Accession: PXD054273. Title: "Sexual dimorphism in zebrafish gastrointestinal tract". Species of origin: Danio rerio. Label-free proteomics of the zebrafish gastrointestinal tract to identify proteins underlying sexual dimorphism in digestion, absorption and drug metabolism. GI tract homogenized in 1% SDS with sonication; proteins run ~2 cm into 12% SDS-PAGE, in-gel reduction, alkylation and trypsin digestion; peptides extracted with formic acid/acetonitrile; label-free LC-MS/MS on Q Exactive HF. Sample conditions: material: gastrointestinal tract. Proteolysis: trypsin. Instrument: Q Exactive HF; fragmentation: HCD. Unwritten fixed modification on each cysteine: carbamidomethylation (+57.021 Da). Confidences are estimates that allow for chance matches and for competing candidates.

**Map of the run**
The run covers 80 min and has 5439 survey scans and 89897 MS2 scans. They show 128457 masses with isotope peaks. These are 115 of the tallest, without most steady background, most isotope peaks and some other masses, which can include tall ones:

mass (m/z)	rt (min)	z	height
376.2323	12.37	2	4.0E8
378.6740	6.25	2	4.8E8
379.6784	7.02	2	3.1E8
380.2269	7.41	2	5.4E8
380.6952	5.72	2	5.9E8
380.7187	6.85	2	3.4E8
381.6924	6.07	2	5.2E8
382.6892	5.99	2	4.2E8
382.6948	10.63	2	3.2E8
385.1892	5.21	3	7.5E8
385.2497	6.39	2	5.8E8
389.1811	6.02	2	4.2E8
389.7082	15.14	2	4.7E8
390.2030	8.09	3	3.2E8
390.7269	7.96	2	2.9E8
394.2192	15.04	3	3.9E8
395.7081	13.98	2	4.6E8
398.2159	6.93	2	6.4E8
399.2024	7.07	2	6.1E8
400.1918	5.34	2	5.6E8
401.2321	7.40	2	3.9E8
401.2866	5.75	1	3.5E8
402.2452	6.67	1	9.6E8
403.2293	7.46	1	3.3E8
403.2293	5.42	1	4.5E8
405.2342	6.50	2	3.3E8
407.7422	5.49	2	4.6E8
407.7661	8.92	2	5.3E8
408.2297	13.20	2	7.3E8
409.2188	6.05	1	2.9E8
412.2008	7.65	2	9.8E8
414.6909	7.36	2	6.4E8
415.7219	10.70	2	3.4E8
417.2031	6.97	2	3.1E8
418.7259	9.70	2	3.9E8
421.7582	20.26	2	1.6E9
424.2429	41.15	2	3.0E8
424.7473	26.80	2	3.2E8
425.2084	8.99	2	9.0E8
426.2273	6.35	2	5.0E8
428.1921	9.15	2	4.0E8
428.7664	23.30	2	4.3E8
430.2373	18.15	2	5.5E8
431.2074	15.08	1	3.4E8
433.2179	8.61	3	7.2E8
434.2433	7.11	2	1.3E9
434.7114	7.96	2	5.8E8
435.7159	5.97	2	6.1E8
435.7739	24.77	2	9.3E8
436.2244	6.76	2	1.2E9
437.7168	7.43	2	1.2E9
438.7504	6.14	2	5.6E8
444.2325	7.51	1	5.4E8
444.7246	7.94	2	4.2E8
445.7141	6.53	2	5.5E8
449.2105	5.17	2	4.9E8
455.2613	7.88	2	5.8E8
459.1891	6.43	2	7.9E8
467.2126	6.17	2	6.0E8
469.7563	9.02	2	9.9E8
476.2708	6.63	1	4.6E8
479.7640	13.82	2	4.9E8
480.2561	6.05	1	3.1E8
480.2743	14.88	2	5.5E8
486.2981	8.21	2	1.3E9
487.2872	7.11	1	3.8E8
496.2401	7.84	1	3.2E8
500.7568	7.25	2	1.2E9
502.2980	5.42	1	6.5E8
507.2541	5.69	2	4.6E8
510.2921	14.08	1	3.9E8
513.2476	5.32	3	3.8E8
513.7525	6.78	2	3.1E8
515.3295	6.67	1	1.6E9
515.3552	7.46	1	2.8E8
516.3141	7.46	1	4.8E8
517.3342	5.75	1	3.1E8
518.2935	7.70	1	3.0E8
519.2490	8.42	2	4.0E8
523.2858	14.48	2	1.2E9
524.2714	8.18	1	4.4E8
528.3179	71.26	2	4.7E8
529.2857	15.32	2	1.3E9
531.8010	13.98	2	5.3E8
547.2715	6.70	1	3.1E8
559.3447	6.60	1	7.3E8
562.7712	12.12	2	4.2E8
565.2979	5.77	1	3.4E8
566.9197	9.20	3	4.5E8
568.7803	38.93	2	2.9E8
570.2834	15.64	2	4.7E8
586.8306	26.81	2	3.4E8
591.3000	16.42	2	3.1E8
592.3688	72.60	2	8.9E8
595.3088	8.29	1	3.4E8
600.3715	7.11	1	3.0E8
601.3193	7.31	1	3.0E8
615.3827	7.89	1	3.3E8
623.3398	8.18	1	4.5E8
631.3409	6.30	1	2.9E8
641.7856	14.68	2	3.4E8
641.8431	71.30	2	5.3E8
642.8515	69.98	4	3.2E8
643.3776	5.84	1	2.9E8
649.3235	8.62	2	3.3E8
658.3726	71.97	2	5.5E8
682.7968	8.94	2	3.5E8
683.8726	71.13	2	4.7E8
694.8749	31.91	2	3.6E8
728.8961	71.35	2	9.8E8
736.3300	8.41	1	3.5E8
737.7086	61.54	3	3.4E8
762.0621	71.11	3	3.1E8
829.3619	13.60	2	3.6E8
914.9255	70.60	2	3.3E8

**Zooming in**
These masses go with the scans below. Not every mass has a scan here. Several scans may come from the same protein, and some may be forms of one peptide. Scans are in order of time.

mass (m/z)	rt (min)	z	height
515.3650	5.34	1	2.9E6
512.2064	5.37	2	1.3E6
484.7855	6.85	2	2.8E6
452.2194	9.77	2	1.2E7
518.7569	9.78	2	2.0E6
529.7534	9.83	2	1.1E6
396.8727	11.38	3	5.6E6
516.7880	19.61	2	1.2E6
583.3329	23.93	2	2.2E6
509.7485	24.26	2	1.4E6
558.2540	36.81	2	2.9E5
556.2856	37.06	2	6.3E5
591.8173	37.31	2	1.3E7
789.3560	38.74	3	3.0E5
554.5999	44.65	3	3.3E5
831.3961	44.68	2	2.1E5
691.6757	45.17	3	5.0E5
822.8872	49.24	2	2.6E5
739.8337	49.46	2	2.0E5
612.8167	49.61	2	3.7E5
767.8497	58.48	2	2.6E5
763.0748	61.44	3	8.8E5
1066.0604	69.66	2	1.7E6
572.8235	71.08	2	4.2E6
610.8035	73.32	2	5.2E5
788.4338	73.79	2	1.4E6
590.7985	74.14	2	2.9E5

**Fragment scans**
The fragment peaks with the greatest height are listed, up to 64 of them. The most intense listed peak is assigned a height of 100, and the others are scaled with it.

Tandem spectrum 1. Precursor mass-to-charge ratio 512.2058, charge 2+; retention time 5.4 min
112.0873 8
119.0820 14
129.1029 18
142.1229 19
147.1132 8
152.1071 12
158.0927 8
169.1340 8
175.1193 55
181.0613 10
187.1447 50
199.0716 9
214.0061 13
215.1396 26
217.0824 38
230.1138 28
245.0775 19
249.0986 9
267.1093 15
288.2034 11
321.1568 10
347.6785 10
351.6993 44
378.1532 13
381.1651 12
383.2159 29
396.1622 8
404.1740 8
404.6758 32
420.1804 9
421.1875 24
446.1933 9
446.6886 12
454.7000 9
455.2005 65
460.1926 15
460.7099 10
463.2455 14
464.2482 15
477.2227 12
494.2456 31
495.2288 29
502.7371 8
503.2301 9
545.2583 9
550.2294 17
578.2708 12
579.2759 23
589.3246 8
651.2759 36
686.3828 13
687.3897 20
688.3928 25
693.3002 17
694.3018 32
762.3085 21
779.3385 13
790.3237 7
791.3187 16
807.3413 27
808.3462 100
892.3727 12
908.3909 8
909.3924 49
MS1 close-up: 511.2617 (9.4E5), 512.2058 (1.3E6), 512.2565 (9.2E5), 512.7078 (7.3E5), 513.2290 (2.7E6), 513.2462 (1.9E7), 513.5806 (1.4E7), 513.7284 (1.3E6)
Potential peptides:
1) DEQTEGGCK: 99%
Source protein: Uncharacterized protein LOC555481 (zgc:154142, A5PKM4)
What each peak is: y1-H2O at 129.1029, y1 at 147.1132, a2 at 217.0824, b2 at 245.0775, y5-NH3++ at 267.1093, y7-H2O++ at 381.1651, y4 at 421.1875, y8++ at 454.7000, y5 at 550.2294, y6 at 651.2759, y7-NH3 at 762.3085, y7 at 779.3385, y8 at 908.3909

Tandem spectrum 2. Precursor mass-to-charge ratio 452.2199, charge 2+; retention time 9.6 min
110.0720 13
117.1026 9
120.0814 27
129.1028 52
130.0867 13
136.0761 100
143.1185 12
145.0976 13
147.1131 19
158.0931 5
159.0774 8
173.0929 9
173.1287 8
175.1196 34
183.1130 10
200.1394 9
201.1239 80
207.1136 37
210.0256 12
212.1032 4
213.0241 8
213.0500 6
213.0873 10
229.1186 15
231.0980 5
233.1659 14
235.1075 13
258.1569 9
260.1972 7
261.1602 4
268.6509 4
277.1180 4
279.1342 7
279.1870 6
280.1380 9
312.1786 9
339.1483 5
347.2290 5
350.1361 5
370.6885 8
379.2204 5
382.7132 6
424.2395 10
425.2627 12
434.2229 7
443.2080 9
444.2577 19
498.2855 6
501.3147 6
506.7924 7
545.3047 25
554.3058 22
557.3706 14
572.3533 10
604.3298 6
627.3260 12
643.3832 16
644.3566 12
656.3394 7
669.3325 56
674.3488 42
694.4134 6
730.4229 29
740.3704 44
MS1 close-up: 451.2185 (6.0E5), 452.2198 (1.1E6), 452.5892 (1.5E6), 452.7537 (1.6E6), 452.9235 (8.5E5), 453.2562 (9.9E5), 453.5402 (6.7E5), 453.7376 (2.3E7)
Potential peptides:
1) YADELHR: 99%
Source protein: Uncharacterized protein LOC555481 (zgc:154142, A5PKM4)
What each peak is: immonium H at 110.0720, immonium Y at 136.0761, y1-NH3 at 158.0931, y1 at 175.1196, a2 at 207.1136, b2 at 235.1075, y4-H2O++ at 268.6509, y2 at 312.1786, b3 at 350.1361, y6++ at 370.6885, y3 at 425.2627, y4 at 554.3058, y5 at 669.3325, y6 at 740.3704

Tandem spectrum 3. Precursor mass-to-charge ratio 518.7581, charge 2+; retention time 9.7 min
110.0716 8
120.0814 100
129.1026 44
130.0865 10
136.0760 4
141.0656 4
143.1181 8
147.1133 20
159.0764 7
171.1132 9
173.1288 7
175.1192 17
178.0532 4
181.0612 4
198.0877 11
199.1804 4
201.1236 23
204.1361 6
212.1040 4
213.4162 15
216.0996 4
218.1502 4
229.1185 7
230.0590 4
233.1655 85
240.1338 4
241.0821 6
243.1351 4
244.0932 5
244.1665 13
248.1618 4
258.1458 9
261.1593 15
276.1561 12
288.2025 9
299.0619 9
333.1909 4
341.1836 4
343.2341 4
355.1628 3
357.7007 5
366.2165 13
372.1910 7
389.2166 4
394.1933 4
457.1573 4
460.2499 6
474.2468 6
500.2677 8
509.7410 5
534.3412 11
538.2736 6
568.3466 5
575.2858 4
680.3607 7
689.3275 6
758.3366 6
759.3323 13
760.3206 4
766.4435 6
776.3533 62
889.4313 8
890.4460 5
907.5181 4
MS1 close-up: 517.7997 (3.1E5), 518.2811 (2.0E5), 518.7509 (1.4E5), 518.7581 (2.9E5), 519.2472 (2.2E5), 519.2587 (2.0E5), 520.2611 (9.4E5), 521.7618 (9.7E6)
Potential peptides:
1) FLSNDANQK: 99%
Source protein: Uncharacterized protein LOC555481 (zgc:154142, A5PKM4)
What each peak is: immonium F at 120.0814, y1-H2O at 129.1026, y1-NH3 at 130.0865, y1 at 147.1133, int. LS-CO at 173.1288, int. LS at 201.1236, a2 at 233.1655, y2-NH3 at 258.1458, b2 at 261.1593, y3-NH3 at 372.1910, y3 at 389.2166, y4 at 460.2499, y5 at 575.2858, y6 at 689.3275, y7-H2O at 758.3366, y7-NH3 at 759.3323, y7 at 776.3533, y8 at 889.4313

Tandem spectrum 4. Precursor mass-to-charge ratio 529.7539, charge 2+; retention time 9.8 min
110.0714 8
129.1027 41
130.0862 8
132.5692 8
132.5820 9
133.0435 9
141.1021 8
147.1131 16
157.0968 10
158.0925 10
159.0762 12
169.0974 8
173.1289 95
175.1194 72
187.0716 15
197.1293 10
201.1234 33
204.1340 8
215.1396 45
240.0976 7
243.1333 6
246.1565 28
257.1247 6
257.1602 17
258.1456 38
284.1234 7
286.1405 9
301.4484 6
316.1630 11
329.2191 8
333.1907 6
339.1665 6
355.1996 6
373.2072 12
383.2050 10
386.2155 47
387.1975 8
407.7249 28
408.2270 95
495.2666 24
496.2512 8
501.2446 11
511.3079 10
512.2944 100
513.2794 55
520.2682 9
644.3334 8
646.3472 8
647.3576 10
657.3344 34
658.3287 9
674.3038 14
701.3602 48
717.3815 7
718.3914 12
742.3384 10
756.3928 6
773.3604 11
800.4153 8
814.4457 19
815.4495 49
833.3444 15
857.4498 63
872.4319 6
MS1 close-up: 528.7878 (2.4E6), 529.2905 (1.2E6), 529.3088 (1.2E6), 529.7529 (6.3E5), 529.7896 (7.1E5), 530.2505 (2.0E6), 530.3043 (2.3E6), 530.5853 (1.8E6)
Potential peptides:
1) GEVVEGDPEK: 90%
Source protein: Mitochondrial import inner membrane translocase subunit TIM44 (timm44, Q5BLH8)
What each peak is: y1-H2O at 129.1027, y1-NH3 at 130.0862, y1 at 147.1131, a2 at 159.0762, b2 at 187.0716, a3 at 258.1456, b3 at 286.1405, y3-H2O at 355.1996, y3 at 373.2072, y9++ at 501.2446, y6 at 674.3038, y7 at 773.3604, y8 at 872.4319

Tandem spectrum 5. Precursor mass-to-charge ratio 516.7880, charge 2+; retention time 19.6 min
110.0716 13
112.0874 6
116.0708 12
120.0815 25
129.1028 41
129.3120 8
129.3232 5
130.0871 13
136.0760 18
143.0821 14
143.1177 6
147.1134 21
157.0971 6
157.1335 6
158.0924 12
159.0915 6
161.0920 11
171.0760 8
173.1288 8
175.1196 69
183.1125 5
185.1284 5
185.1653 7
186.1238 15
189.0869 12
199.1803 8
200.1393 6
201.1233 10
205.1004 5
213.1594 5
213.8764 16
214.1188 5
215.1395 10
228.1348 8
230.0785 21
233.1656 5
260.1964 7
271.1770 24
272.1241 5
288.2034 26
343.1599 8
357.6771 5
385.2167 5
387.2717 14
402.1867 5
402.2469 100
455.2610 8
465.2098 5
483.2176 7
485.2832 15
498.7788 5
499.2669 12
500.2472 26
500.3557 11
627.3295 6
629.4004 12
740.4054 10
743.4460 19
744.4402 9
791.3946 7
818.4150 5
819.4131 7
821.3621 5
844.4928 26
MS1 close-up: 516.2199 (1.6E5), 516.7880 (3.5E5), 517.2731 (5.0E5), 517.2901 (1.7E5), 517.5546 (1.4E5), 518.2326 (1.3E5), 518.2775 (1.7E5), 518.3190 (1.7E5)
Potential peptides:
1) STTNELVLR: 99%
Source protein: Uncharacterized protein LOC555481 (zgc:154142, A5PKM4)
What each peak is: immonium R-NH3 at 112.0874, y1-NH3 at 158.0924, a2 at 161.0920, b2-H2O at 171.0760, y1 at 175.1196, b2 at 189.0869, y2-NH3 at 271.1770, b3-H2O at 272.1241, y2 at 288.2034, y3 at 387.2717, y4 at 500.3557, y5 at 629.4004, y6 at 743.4460, y7 at 844.4928

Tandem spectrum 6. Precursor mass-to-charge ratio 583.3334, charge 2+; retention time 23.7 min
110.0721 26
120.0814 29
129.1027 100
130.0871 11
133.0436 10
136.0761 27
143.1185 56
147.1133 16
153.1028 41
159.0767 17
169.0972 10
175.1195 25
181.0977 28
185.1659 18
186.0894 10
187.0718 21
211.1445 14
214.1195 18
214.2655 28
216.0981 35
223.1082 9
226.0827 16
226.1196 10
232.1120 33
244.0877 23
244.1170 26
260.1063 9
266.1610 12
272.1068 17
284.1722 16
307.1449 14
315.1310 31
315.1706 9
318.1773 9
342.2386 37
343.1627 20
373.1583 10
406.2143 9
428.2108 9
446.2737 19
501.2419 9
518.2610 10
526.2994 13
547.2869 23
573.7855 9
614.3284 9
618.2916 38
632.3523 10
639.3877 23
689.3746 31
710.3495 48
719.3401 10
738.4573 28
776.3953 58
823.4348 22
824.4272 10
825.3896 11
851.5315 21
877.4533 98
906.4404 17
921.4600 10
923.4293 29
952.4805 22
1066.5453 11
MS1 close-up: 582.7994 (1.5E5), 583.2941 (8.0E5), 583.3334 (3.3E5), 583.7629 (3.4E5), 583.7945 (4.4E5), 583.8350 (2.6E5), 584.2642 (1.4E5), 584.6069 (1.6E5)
Potential peptides:
1) DAQIVIIEHK: 99%
Source protein: G1 to S phase transition 1 (gspt1l, Q7T358)
What each peak is: immonium H at 110.0721, y1-H2O at 129.1027, y1-NH3 at 130.0871, y1 at 147.1133, a2 at 159.0767, b2 at 187.0718, y2-H2O at 266.1610, y2 at 284.1722, b3 at 315.1310, b4 at 428.2108, y4 at 526.2994, y5 at 639.3877, y6 at 738.4573, y7 at 851.5315

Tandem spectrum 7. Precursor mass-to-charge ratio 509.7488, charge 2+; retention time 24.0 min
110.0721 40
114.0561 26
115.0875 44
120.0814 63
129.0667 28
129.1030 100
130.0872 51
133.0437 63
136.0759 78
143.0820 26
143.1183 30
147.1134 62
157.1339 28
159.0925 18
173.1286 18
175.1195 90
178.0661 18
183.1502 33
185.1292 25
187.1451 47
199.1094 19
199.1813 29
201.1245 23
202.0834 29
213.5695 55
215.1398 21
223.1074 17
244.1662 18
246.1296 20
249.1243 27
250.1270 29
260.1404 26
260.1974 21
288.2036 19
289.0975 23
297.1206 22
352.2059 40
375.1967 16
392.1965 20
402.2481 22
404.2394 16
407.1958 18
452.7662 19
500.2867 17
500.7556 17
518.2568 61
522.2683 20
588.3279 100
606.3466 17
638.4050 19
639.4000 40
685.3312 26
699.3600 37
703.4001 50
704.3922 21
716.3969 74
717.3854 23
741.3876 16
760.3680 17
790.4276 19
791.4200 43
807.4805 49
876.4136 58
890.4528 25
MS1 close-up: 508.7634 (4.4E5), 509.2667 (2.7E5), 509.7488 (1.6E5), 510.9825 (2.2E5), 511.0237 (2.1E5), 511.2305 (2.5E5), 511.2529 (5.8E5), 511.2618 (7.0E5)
Potential peptides:
1) AACQWNIR: 99%
Source protein: Uncharacterized protein LOC555481 (zgc:154142, A5PKM4)
What each peak is: a2 at 115.0875, immonium C(cam) at 133.0437, b2 at 143.0820, immonium W at 159.0925, y1 at 175.1195, y2 at 288.2036, y3 at 402.2481, y4 at 588.3279, y5-NH3 at 699.3600, y6 at 876.4136

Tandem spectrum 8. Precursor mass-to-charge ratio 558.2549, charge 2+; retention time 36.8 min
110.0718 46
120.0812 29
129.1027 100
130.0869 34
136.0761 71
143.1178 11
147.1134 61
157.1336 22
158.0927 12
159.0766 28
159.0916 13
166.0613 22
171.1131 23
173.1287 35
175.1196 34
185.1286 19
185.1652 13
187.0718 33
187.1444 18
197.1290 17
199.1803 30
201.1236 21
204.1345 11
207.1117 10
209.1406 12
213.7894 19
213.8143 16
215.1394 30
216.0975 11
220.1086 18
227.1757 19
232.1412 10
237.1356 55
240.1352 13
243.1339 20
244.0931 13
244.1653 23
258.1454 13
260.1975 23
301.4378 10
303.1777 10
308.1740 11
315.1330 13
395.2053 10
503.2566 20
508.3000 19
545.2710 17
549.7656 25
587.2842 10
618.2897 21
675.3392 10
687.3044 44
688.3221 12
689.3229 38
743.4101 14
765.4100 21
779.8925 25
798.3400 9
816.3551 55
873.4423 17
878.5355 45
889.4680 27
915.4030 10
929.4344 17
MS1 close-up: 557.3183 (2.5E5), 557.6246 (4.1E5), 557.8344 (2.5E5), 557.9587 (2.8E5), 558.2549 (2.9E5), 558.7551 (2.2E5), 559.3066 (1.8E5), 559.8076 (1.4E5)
Potential peptides:
1) DALEEYYGR: 99%
Source protein: diphthine methyl ester synthase (dph5, A0A0R4IU56)
What each peak is: immonium Y at 136.0761, y1-NH3 at 158.0927, a2 at 159.0766, y1 at 175.1196, b2 at 187.0718, y2 at 232.1412, y3 at 395.2053, y6-H2O at 798.3400, y6 at 816.3551, y7 at 929.4344

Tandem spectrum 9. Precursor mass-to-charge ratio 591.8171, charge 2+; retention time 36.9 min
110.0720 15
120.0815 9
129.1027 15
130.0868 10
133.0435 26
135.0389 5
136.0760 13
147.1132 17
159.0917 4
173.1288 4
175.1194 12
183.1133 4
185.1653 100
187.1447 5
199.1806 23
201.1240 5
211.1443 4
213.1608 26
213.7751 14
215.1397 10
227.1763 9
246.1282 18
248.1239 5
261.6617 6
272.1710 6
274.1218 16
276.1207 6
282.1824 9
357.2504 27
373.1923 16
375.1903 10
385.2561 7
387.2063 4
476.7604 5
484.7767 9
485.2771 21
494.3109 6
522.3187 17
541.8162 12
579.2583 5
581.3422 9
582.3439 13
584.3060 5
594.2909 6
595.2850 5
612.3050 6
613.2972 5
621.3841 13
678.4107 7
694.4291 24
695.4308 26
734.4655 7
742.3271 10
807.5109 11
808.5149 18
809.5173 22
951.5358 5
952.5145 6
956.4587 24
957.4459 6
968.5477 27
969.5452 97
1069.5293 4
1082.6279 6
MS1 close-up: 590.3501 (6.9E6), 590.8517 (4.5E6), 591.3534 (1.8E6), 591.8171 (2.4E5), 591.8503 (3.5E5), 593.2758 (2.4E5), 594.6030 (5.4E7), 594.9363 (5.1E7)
Potential peptides:
1) LITLYETSDK: 90%
Source protein: Superkiller complex protein 3 (skic3, E7F2R1)
What each peak is: y1-H2O at 129.1027, y1-NH3 at 130.0868, immonium Y at 136.0760, y1 at 147.1132, a2 at 199.1806, b2 at 227.1763, y5 at 579.2583, y6 at 742.3271, y8 at 956.4587
Further peaks fit a co-eluting peptide: VICILSHPIK [z=2] - b2 at 213.1608, y3 at 357.2504, b3 at 373.1923, y4 at 494.3109, y5 at 581.3422, y6 at 694.4291, y7 at 807.5109

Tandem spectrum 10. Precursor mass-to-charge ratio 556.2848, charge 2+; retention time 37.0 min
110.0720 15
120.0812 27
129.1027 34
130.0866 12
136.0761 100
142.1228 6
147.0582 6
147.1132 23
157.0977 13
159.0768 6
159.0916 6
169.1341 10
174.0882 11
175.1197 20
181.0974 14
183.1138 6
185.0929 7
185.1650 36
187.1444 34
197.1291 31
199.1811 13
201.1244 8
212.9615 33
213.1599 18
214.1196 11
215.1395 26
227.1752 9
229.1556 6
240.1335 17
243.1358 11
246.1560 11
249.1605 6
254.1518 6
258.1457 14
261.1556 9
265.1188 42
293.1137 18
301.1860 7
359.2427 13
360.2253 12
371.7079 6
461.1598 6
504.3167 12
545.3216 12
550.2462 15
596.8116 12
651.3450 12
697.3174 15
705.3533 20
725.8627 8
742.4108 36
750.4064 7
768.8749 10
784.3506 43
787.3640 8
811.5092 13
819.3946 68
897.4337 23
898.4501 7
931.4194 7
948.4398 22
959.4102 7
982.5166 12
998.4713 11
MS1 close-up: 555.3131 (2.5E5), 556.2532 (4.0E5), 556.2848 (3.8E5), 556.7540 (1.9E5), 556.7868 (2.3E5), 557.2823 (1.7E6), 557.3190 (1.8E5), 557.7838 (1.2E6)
Potential peptides:
1) LTISFSSNDK: 98%
Source protein: Uncharacterized protein LOC555481 (zgc:154142, A5PKM4)
What each peak is: immonium F at 120.0812, y1-H2O at 129.1027, y1-NH3 at 130.0866, y1 at 147.1132, a2 at 187.1444, b2-H2O at 197.1291, b2 at 215.1395, y5 at 550.2462, y6 at 697.3174, y7 at 784.3506, y8 at 897.4337, b9-NH3 at 948.4398
Further peaks fit a co-eluting peptide: YENCWLAR [z=2] - y1 at 175.1197, y2 at 246.1560, b2 at 293.1137, y3 at 359.2427, y4 at 545.3216, y5 at 705.3533, y6 at 819.3946

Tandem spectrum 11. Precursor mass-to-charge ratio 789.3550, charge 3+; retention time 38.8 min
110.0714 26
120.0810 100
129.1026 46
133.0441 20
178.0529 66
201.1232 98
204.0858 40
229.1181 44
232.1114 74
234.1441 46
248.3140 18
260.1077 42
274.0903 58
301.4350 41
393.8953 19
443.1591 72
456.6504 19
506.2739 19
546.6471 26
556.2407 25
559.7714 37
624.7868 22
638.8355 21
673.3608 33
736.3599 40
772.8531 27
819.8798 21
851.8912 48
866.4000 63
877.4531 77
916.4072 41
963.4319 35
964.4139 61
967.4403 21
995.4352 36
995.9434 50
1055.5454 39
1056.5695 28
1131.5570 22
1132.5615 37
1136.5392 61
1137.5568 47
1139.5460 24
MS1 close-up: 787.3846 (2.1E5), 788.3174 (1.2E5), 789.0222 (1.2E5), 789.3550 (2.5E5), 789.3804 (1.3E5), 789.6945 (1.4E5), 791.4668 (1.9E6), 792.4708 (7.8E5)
Potential peptides:
1) DLFGTEGTVASM(+15.99)HHPDTYTNR as its M+1 isotope: 90%
Source protein: Uncharacterized protein LOC555481 (zgc:154142, A5PKM4)
What each peak is: immonium H at 110.0714, immonium F at 120.0810, a2 at 201.1232, b2 at 229.1181, y13++ at 772.8531, y15-CH4SO++ at 819.8798, y15++ at 851.8912, y7 at 866.4000, y16++ at 916.4072, y18++ at 995.4352, y18++ M+1 at 995.9434

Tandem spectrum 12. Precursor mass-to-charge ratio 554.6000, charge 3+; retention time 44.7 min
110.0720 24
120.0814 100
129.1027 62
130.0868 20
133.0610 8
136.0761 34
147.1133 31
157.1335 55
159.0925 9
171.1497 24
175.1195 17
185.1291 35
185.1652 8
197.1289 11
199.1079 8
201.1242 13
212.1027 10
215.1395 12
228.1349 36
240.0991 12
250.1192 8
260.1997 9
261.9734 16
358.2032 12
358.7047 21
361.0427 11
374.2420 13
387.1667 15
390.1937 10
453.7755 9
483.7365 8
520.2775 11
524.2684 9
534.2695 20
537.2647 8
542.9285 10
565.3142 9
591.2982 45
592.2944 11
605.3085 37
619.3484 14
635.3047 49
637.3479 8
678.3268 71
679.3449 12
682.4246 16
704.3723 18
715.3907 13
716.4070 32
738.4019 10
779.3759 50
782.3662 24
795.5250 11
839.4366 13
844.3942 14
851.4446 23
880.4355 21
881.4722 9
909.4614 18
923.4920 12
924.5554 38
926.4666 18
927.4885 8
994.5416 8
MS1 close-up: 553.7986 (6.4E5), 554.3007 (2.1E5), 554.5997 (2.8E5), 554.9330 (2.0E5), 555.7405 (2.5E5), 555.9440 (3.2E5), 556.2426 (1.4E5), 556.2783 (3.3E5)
Potential peptides:
1) KDIYDFTTSGCGGLK: 99%
Source protein: Uncharacterized protein LOC555481 (zgc:154142, A5PKM4)
What each peak is: immonium F at 120.0814, y1-H2O at 129.1027, y1-NH3 at 130.0868, immonium Y at 136.0761, y1 at 147.1133, int. GGL at 228.1349, y2 at 260.1997, y4 at 374.2420, y8++ at 390.1937, b8-H2O++ at 483.7365, b4 at 520.2775, y5 at 534.2695, y6 at 591.2982, b5 at 635.3047, y7 at 678.3268, y8 at 779.3759, b6 at 782.3662, y9 at 880.4355

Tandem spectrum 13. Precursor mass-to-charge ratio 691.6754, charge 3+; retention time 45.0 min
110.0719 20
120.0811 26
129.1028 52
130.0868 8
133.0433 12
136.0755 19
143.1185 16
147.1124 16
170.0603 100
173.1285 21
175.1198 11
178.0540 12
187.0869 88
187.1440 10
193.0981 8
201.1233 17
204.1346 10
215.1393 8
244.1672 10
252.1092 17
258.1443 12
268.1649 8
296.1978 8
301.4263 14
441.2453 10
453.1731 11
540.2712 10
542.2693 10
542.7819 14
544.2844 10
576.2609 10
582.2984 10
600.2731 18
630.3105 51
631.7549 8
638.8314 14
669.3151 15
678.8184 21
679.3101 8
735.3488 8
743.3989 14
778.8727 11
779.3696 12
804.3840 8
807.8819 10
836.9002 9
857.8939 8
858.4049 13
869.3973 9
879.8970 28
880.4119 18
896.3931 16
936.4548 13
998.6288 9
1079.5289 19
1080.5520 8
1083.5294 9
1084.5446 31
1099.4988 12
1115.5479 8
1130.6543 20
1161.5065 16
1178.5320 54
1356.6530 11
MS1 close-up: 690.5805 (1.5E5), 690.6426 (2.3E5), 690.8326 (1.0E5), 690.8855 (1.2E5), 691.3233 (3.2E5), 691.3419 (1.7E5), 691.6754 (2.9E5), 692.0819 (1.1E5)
Potential peptides:
1) VTLSDSIGSLGTHCSTSPPR as its M+1 isotope: 90%
Source protein: Uncharacterized protein LOC555481 (zgc:154142, A5PKM4)
What each peak is: immonium H at 110.0719, immonium C(cam) at 133.0433, a2 at 173.1285, y1 at 175.1198, b2 at 201.1233, b3-H2O at 296.1978, y5-NH3 at 540.2712, y13++ at 678.8184, y14++ at 735.3488, y15++ at 778.8727, y15++ M+1 at 779.3696, y17++ at 879.8970, y18++ at 936.4548, y10 at 1099.4988, y13 at 1356.6530

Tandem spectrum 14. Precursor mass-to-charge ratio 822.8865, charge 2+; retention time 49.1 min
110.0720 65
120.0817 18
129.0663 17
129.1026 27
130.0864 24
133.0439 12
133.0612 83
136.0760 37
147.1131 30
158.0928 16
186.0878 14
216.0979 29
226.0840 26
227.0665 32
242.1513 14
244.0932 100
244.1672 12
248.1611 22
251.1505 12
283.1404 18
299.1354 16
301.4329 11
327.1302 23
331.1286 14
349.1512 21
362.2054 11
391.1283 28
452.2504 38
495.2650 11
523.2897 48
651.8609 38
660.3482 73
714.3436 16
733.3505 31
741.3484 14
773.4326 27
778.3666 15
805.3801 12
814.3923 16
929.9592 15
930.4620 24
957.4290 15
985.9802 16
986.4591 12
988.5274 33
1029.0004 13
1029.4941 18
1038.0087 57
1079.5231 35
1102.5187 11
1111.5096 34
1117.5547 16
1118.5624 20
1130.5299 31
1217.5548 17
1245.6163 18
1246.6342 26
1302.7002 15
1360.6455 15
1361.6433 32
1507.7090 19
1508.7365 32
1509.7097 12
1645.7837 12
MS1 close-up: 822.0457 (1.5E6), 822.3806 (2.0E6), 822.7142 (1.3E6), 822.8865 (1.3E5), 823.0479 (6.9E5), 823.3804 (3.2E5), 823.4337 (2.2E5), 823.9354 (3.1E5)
Potential peptides:
1) GELQSPNWPNDYPK: 90%
Source protein: Uncharacterized protein LOC555481 (zgc:154142, A5PKM4)
What each peak is: y1-H2O at 129.1026, y1-NH3 at 130.0864, immonium Y at 136.0760, y1 at 147.1131, y2 at 244.1672, y6 at 733.3505, y9 at 1130.5299, y10 at 1217.5548
Further peaks fit a co-eluting peptide: DQM(+15.99)SQTLHFDGAESQIHAGFTK [z=3] - b2 at 244.0932, y2 at 248.1611, b3 at 391.1283, y4 at 452.2504, y5 at 523.2897, y6 at 660.3482, y7 at 773.4326, y9 at 988.5274, y13 at 1360.6455

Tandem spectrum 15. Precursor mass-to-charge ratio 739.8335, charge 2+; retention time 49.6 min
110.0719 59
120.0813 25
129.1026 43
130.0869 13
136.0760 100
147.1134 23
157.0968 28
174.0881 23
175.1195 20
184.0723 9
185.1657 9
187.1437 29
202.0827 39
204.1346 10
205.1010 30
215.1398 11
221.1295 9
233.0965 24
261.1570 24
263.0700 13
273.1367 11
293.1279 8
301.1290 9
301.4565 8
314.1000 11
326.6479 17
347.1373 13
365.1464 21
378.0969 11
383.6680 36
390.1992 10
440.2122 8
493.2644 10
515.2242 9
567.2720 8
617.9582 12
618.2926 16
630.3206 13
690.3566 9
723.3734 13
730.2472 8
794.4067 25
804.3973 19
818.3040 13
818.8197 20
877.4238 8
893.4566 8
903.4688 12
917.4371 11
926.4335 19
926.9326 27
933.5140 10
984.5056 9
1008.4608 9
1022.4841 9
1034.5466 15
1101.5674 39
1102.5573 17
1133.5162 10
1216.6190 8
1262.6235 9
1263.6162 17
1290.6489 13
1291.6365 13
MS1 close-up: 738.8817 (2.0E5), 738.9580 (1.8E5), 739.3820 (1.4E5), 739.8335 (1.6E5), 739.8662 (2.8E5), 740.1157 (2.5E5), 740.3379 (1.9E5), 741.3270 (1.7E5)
Potential peptides:
1) M(+15.99)DDPTVNWSLER: 90%
Source protein: G1 to S phase transition 1 (gspt1l, Q7T358)
What each peak is: y1 at 175.1195, b2 at 263.0700, b3-CH4SO at 314.1000, b3 at 378.0969, y5 at 690.3566, y6 at 804.3973, y7 at 903.4688, y9 at 1101.5674

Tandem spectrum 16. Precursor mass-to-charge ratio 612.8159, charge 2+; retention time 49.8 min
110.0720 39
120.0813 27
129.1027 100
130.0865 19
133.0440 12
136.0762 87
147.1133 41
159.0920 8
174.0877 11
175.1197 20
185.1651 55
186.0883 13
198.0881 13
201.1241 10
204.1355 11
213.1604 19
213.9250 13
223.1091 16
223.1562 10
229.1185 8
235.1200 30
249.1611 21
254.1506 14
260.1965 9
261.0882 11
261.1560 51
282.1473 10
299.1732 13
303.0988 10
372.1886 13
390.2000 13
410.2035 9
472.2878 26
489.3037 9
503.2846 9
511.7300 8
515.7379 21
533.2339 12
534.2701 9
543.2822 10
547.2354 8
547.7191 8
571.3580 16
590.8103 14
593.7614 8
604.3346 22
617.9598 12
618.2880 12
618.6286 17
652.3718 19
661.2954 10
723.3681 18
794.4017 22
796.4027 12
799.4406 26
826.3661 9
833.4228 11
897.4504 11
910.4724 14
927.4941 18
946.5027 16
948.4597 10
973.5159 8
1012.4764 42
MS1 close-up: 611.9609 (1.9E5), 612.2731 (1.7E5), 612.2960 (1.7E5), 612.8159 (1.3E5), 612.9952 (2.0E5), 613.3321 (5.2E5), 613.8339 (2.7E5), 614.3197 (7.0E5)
Potential peptides:
1) IVDTGFSATWK: 80%
Source protein: Uncharacterized protein LOC555481 (zgc:154142, A5PKM4), if the peptide is right
What each peak is: immonium F at 120.0813, y1-H2O at 129.1027, y1-NH3 at 130.0865, y1 at 147.1133, immonium W at 159.0920, a2 at 185.1651, b2 at 213.1604, y7 at 796.4027, y8 at 897.4504, y9 at 1012.4764
Further peaks fit a co-eluting peptide: QGIQFYTQIK [z=2] - b2 at 186.0883, y2 at 260.1965, b3 at 299.1732, y4 at 489.3037, y5 at 652.3718, y6 at 799.4406, y7 at 927.4941

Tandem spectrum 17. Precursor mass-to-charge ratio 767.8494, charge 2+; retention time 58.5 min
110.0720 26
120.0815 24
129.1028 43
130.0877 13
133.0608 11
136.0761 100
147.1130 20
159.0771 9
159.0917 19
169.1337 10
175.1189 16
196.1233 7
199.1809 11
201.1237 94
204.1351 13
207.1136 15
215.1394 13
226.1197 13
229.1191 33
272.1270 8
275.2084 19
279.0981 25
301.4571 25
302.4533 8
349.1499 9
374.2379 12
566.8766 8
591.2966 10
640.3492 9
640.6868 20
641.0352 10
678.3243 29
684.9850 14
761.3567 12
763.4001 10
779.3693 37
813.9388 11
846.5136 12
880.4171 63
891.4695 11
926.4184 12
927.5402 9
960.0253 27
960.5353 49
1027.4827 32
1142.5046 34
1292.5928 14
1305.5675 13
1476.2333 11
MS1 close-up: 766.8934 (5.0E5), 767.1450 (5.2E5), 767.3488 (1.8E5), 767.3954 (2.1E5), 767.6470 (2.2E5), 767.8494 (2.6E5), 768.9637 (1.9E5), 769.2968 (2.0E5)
Potential peptides:
1) DIYDFTTSGCGGLK as its M+1 isotope: 99%
Source protein: Uncharacterized protein LOC555481 (zgc:154142, A5PKM4)
What each peak is: immonium F at 120.0815, y1-H2O at 129.1028, y1-NH3 at 130.0877, immonium Y at 136.0761, y1 at 147.1130, a2 at 201.1237, b2 at 229.1191, int. YD at 279.0981, y4 at 374.2379, y6 at 591.2966, y7 at 678.3243, y8-H2O at 761.3567, y8 at 779.3693, y9 at 880.4171, y10 at 1027.4827, y11 at 1142.5046, y12 at 1305.5675

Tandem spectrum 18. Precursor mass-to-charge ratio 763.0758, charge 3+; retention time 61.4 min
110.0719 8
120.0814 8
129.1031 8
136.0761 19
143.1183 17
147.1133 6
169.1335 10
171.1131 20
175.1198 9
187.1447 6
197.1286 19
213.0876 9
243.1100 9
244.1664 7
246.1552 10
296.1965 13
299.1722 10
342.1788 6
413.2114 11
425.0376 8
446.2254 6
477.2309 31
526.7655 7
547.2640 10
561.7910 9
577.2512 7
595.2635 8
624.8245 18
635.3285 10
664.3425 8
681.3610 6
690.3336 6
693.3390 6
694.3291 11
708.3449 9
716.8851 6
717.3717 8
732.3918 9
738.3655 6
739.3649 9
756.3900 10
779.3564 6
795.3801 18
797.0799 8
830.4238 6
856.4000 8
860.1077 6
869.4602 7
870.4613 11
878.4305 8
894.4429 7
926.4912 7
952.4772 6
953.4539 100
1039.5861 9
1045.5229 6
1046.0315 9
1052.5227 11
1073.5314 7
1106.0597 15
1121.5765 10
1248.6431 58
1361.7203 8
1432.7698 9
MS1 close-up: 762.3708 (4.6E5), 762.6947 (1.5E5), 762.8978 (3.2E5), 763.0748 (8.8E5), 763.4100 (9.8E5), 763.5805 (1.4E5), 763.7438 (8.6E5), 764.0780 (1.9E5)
Potential peptides:
1) VAETLNQVALPVVPYETCKR: 99%
Source protein: Uncharacterized protein LOC555481 (zgc:154142, A5PKM4)
What each peak is: immonium Y at 136.0761, a2 at 143.1183, int. PV-CO at 169.1335, b2 at 171.1131, y1 at 175.1198, int. PV at 197.1286, int. NQ at 243.1100, int. PVV at 296.1965, int. QVA at 299.1722, int. NQV at 342.1788, y7++ at 477.2309, y8++ at 526.7655, y4-NH3 at 547.2640, y10++ at 624.8245, y11++ at 681.3610, y5 at 693.3390, y12++ at 716.8851, b7-NH3 at 739.3649, b7 at 756.3900, y6 at 856.4000, b9 at 926.4912, y7 at 953.4539, b10 at 1039.5861, y8 at 1052.5227, y10 at 1248.6431, y11 at 1361.7203, y12 at 1432.7698

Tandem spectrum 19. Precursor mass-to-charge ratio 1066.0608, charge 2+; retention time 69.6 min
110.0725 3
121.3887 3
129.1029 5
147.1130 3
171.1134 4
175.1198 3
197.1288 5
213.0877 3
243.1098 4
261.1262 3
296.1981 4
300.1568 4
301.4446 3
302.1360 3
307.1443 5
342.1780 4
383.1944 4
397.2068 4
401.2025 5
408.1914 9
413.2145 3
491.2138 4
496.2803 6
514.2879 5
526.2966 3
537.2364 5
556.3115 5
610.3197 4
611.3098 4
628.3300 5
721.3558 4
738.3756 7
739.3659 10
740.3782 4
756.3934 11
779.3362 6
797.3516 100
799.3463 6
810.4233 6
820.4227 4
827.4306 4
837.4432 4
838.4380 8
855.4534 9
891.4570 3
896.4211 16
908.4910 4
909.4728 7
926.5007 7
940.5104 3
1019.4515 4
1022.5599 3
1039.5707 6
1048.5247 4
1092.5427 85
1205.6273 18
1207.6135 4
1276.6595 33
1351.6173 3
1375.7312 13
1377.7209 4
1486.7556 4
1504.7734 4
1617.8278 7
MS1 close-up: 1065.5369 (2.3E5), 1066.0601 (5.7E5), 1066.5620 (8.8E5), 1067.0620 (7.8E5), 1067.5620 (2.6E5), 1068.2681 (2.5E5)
Compared with scan 18, the neutral mass is about 156.10 Da lighter. The peaks in common include scan 18's b2, b7, b9 and b10. Shifted by that mass: scan 18's y5 to 537.2364 (y4 here), y7 to 797.3516 (y6 here), y8 to 896.4211 (y7 here), y10 to 1092.5427 (y9 here), y11 to 1205.6273 (y10 here).
Potential peptides:
1) VAETLNQVALPVVPYETCK: 99%
Source protein: Uncharacterized protein LOC555481 (zgc:154142, A5PKM4)
What each peak is: y1-H2O at 129.1029, y1 at 147.1130, b2 at 171.1134, int. PV at 197.1288, int. NQ at 243.1098, int. PY at 261.1262, int. PVV at 296.1981, b3 at 300.1568, int. AET at 302.1360, y2 at 307.1443, int. NQV at 342.1780, b4-H2O at 383.1944, b4 at 401.2025, y3 at 408.1914, int. NQVA at 413.2145, int. PYET at 491.2138, b5-H2O at 496.2803, b5 at 514.2879, y4 at 537.2364, int. PVVPY at 556.3115, b6-H2O at 610.3197, b6-NH3 at 611.3098, b6 at 628.3300, b7-H2O at 738.3756, b7-NH3 at 739.3659, b7 at 756.3934, y6-H2O at 779.3362, y6 at 797.3516, b8-H2O at 837.4432, b8-NH3 at 838.4380, b8 at 855.4534, y7 at 896.4211, b9-H2O at 908.4910, b9-NH3 at 909.4728, b9 at 926.5007, b10-NH3 at 1022.5599, b10 at 1039.5707, y9 at 1092.5427, y10 at 1205.6273, y11 at 1276.6595, y12 at 1375.7312, y13-NH3 at 1486.7556, y14 at 1617.8278

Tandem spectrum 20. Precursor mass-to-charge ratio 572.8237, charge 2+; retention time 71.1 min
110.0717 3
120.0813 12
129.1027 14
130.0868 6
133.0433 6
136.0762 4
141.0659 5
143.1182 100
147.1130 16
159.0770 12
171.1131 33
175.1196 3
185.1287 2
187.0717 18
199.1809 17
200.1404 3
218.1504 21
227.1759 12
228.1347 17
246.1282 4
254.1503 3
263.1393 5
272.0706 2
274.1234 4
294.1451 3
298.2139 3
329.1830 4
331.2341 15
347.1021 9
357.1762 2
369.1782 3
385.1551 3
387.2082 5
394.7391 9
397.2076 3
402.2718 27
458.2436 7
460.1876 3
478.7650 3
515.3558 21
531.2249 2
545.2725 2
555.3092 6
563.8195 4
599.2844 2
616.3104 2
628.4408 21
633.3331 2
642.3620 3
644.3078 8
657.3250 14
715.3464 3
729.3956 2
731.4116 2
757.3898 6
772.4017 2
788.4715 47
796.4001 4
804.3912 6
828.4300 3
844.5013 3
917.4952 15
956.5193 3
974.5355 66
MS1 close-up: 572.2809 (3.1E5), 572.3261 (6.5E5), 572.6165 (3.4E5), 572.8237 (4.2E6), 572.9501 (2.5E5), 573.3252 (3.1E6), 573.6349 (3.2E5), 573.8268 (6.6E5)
Potential peptides:
1) GLGECLLALAK: 99%
Source protein: Superkiller complex protein 3 (skic3, E7F2R1)
What each peak is: y1-H2O at 129.1027, y1-NH3 at 130.0868, immonium C(cam) at 133.0433, a2 at 143.1182, y1 at 147.1130, int. GE-CO at 159.0770, b2 at 171.1131, int. LA at 185.1287, int. GE at 187.0717, int. LL-CO at 199.1809, a3 at 200.1404, y2 at 218.1504, int. LL at 227.1759, b3 at 228.1347, int. CL-CO at 246.1282, int. CL at 274.1234, int. LLA at 298.2139, a4 at 329.1830, y3 at 331.2341, int. GEC at 347.1021, b4 at 357.1762, int. CLL at 387.2082, y7++ at 394.7391, y4 at 402.2718, int. CLLA at 458.2436, int. LGEC at 460.1876, y9-H2O++ at 478.7650, y5 at 515.3558, parent-H2O++ at 563.8195, y6 at 628.4408, y7 at 788.4715, b8-H2O at 796.4001, y9-H2O at 956.5193, y9 at 974.5355

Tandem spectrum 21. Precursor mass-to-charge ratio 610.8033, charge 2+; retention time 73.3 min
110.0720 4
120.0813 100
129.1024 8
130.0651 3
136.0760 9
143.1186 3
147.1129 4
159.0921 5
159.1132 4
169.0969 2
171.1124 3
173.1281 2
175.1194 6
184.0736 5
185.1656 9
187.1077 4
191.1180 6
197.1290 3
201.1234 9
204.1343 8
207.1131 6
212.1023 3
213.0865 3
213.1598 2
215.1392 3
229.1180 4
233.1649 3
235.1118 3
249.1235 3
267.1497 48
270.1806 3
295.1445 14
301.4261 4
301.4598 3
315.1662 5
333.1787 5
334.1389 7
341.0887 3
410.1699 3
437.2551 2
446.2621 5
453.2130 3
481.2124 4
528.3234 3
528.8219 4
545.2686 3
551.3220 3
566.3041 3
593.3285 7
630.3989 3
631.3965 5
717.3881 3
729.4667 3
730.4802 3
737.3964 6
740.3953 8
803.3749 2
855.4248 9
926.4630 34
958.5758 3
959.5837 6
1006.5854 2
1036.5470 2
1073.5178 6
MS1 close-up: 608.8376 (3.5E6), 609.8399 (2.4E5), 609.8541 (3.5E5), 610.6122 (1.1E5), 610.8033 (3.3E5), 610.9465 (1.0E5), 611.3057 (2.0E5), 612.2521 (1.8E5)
Potential peptides:
1) FFADFFLEGK: 99%
Source protein: Uncharacterized protein LOC555481 (zgc:154142, A5PKM4)
What each peak is: immonium F at 120.0813, y1-H2O at 129.1024, y1 at 147.1129, y2-NH3 at 187.1077, y2 at 204.1343, a2 at 267.1497, b2 at 295.1445, y3-H2O at 315.1662, y3 at 333.1787, int. FAD at 334.1389, int. DFF at 410.1699, y4 at 446.2621, a4 at 453.2130, b4 at 481.2124, y5 at 593.3285, y6 at 740.3953, y7 at 855.4248, y8 at 926.4630, y9 at 1073.5178

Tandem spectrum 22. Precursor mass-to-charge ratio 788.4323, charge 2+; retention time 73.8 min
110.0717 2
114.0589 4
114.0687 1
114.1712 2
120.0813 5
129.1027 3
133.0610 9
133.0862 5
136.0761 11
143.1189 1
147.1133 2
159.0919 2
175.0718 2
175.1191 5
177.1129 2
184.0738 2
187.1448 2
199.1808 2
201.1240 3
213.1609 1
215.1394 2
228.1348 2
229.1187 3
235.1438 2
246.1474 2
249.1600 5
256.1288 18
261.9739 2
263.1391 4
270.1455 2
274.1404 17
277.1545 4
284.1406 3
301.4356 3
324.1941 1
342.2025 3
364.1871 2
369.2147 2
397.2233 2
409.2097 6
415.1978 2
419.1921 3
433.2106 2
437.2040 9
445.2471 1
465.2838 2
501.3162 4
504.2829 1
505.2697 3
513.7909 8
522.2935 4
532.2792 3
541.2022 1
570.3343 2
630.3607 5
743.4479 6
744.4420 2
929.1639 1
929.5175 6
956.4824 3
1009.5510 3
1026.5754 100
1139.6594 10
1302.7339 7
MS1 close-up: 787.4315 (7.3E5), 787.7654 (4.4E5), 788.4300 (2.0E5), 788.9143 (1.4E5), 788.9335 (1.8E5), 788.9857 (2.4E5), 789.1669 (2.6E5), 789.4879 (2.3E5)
Potential peptides:
1) SSVYLPWIENVIR: 99%
Source protein: Uncharacterized protein LOC555481 (zgc:154142, A5PKM4)
What each peak is: immonium Y at 136.0761, immonium W at 159.0919, b2 at 175.0718, y1 at 175.1191, int. VI at 213.1609, int. VY-CO at 235.1438, a3 at 246.1474, int. YL-CO at 249.1600, b3-H2O at 256.1288, int. VY at 263.1391, b3 at 274.1404, int. YL at 277.1545, int. PW at 284.1406, int. LPW at 397.2233, a4 at 409.2097, b4-H2O at 419.1921, b4 at 437.2040, y4 at 501.3162, y8++ at 513.7909, b5-H2O at 532.2792, y9++ at 570.3343, y5 at 630.3607, y6 at 743.4479, y7 at 929.5175, y8-NH3 at 1009.5510, y8 at 1026.5754, y9 at 1139.6594, y10 at 1302.7339

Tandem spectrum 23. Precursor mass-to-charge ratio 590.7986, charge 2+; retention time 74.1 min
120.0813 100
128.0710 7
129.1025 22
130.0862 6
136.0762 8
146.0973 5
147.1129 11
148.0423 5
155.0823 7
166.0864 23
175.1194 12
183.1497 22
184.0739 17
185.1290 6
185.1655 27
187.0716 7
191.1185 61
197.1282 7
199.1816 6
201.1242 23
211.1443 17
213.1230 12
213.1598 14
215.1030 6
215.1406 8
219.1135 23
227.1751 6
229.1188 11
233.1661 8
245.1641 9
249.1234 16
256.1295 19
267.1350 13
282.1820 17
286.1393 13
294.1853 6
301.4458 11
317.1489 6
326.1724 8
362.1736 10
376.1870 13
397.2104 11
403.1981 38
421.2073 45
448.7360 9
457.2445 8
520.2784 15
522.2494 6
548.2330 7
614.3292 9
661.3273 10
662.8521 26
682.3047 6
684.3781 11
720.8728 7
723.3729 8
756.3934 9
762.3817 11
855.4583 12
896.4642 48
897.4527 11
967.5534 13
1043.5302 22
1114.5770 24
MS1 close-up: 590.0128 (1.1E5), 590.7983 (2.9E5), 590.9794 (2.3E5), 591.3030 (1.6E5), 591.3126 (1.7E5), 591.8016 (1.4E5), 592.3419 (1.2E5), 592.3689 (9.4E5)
Potential peptides: unidentified

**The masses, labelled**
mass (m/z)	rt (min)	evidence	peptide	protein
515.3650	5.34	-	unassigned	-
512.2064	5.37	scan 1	DEQTEGGCK	Uncharacterized protein LOC555481 (A5PKM4)
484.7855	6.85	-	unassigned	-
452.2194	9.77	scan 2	YADELHR	Uncharacterized protein LOC555481 (A5PKM4)
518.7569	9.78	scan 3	FLSNDANQK	Uncharacterized protein LOC555481 (A5PKM4)
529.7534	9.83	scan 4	GEVVEGDPEK	timm44
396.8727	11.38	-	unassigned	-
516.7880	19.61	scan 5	STTNELVLR	Uncharacterized protein LOC555481 (A5PKM4)
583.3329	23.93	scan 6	DAQIVIIEHK	gspt1l
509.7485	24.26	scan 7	AACQWNIR	Uncharacterized protein LOC555481 (A5PKM4)
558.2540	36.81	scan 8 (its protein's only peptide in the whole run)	DALEEYYGR	dph5 (rests on one peptide)
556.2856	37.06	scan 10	LTISFSSNDK	Uncharacterized protein LOC555481 (A5PKM4)
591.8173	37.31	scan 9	LITLYETSDK	skic3
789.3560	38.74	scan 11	DLFGTEGTVASM(+15.99)HHPDTYTNR as its M+1 isotope	Uncharacterized protein LOC555481 (A5PKM4)
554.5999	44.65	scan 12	KDIYDFTTSGCGGLK	Uncharacterized protein LOC555481 (A5PKM4)
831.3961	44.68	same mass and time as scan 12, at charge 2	KDIYDFTTSGCGGLK	Uncharacterized protein LOC555481 (A5PKM4)
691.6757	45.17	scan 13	VTLSDSIGSLGTHCSTSPPR as its M+1 isotope	Uncharacterized protein LOC555481 (A5PKM4)
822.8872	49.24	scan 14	GELQSPNWPNDYPK	Uncharacterized protein LOC555481 (A5PKM4)
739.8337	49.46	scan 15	M(+15.99)DDPTVNWSLER	gspt1l
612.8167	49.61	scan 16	IVDTGFSATWK (uncertain)	Uncharacterized protein LOC555481 (A5PKM4), if the peptide is right
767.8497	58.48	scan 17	DIYDFTTSGCGGLK as its M+1 isotope	Uncharacterized protein LOC555481 (A5PKM4)
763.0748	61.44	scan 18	VAETLNQVALPVVPYETCKR	Uncharacterized protein LOC555481 (A5PKM4)
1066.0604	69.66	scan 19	VAETLNQVALPVVPYETCK	Uncharacterized protein LOC555481 (A5PKM4)
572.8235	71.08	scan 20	GLGECLLALAK	skic3
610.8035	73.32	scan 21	FFADFFLEGK	Uncharacterized protein LOC555481 (A5PKM4)
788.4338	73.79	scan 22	SSVYLPWIENVIR	Uncharacterized protein LOC555481 (A5PKM4)
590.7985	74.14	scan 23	unassigned	-

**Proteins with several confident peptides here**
- Scans 1, 2, 3, 5, 7, 10, 11, 12, 13, 14, 17, 18, 19, 21 and 22: 15 peptides of Uncharacterized protein LOC555481 (zgc:154142, A5PKM4). These scans cover residues 43-51, 520-538, 639-645, 738-757, 827-883, 910-929, 938-947, 980-993 and 1063-1071 of its 1090 residues. Scan 16 may belong here too.
- Scans 6 and 15: 2 peptides of G1 to S phase transition 1 (gspt1l, Q7T358). These scans cover residues 300-311 and 472-481 of its 577 residues.
- Scans 9 and 20: 2 peptides of Superkiller complex protein 3 (skic3, E7F2R1). These scans cover residues 122-131 and 683-693 of its 1585 residues.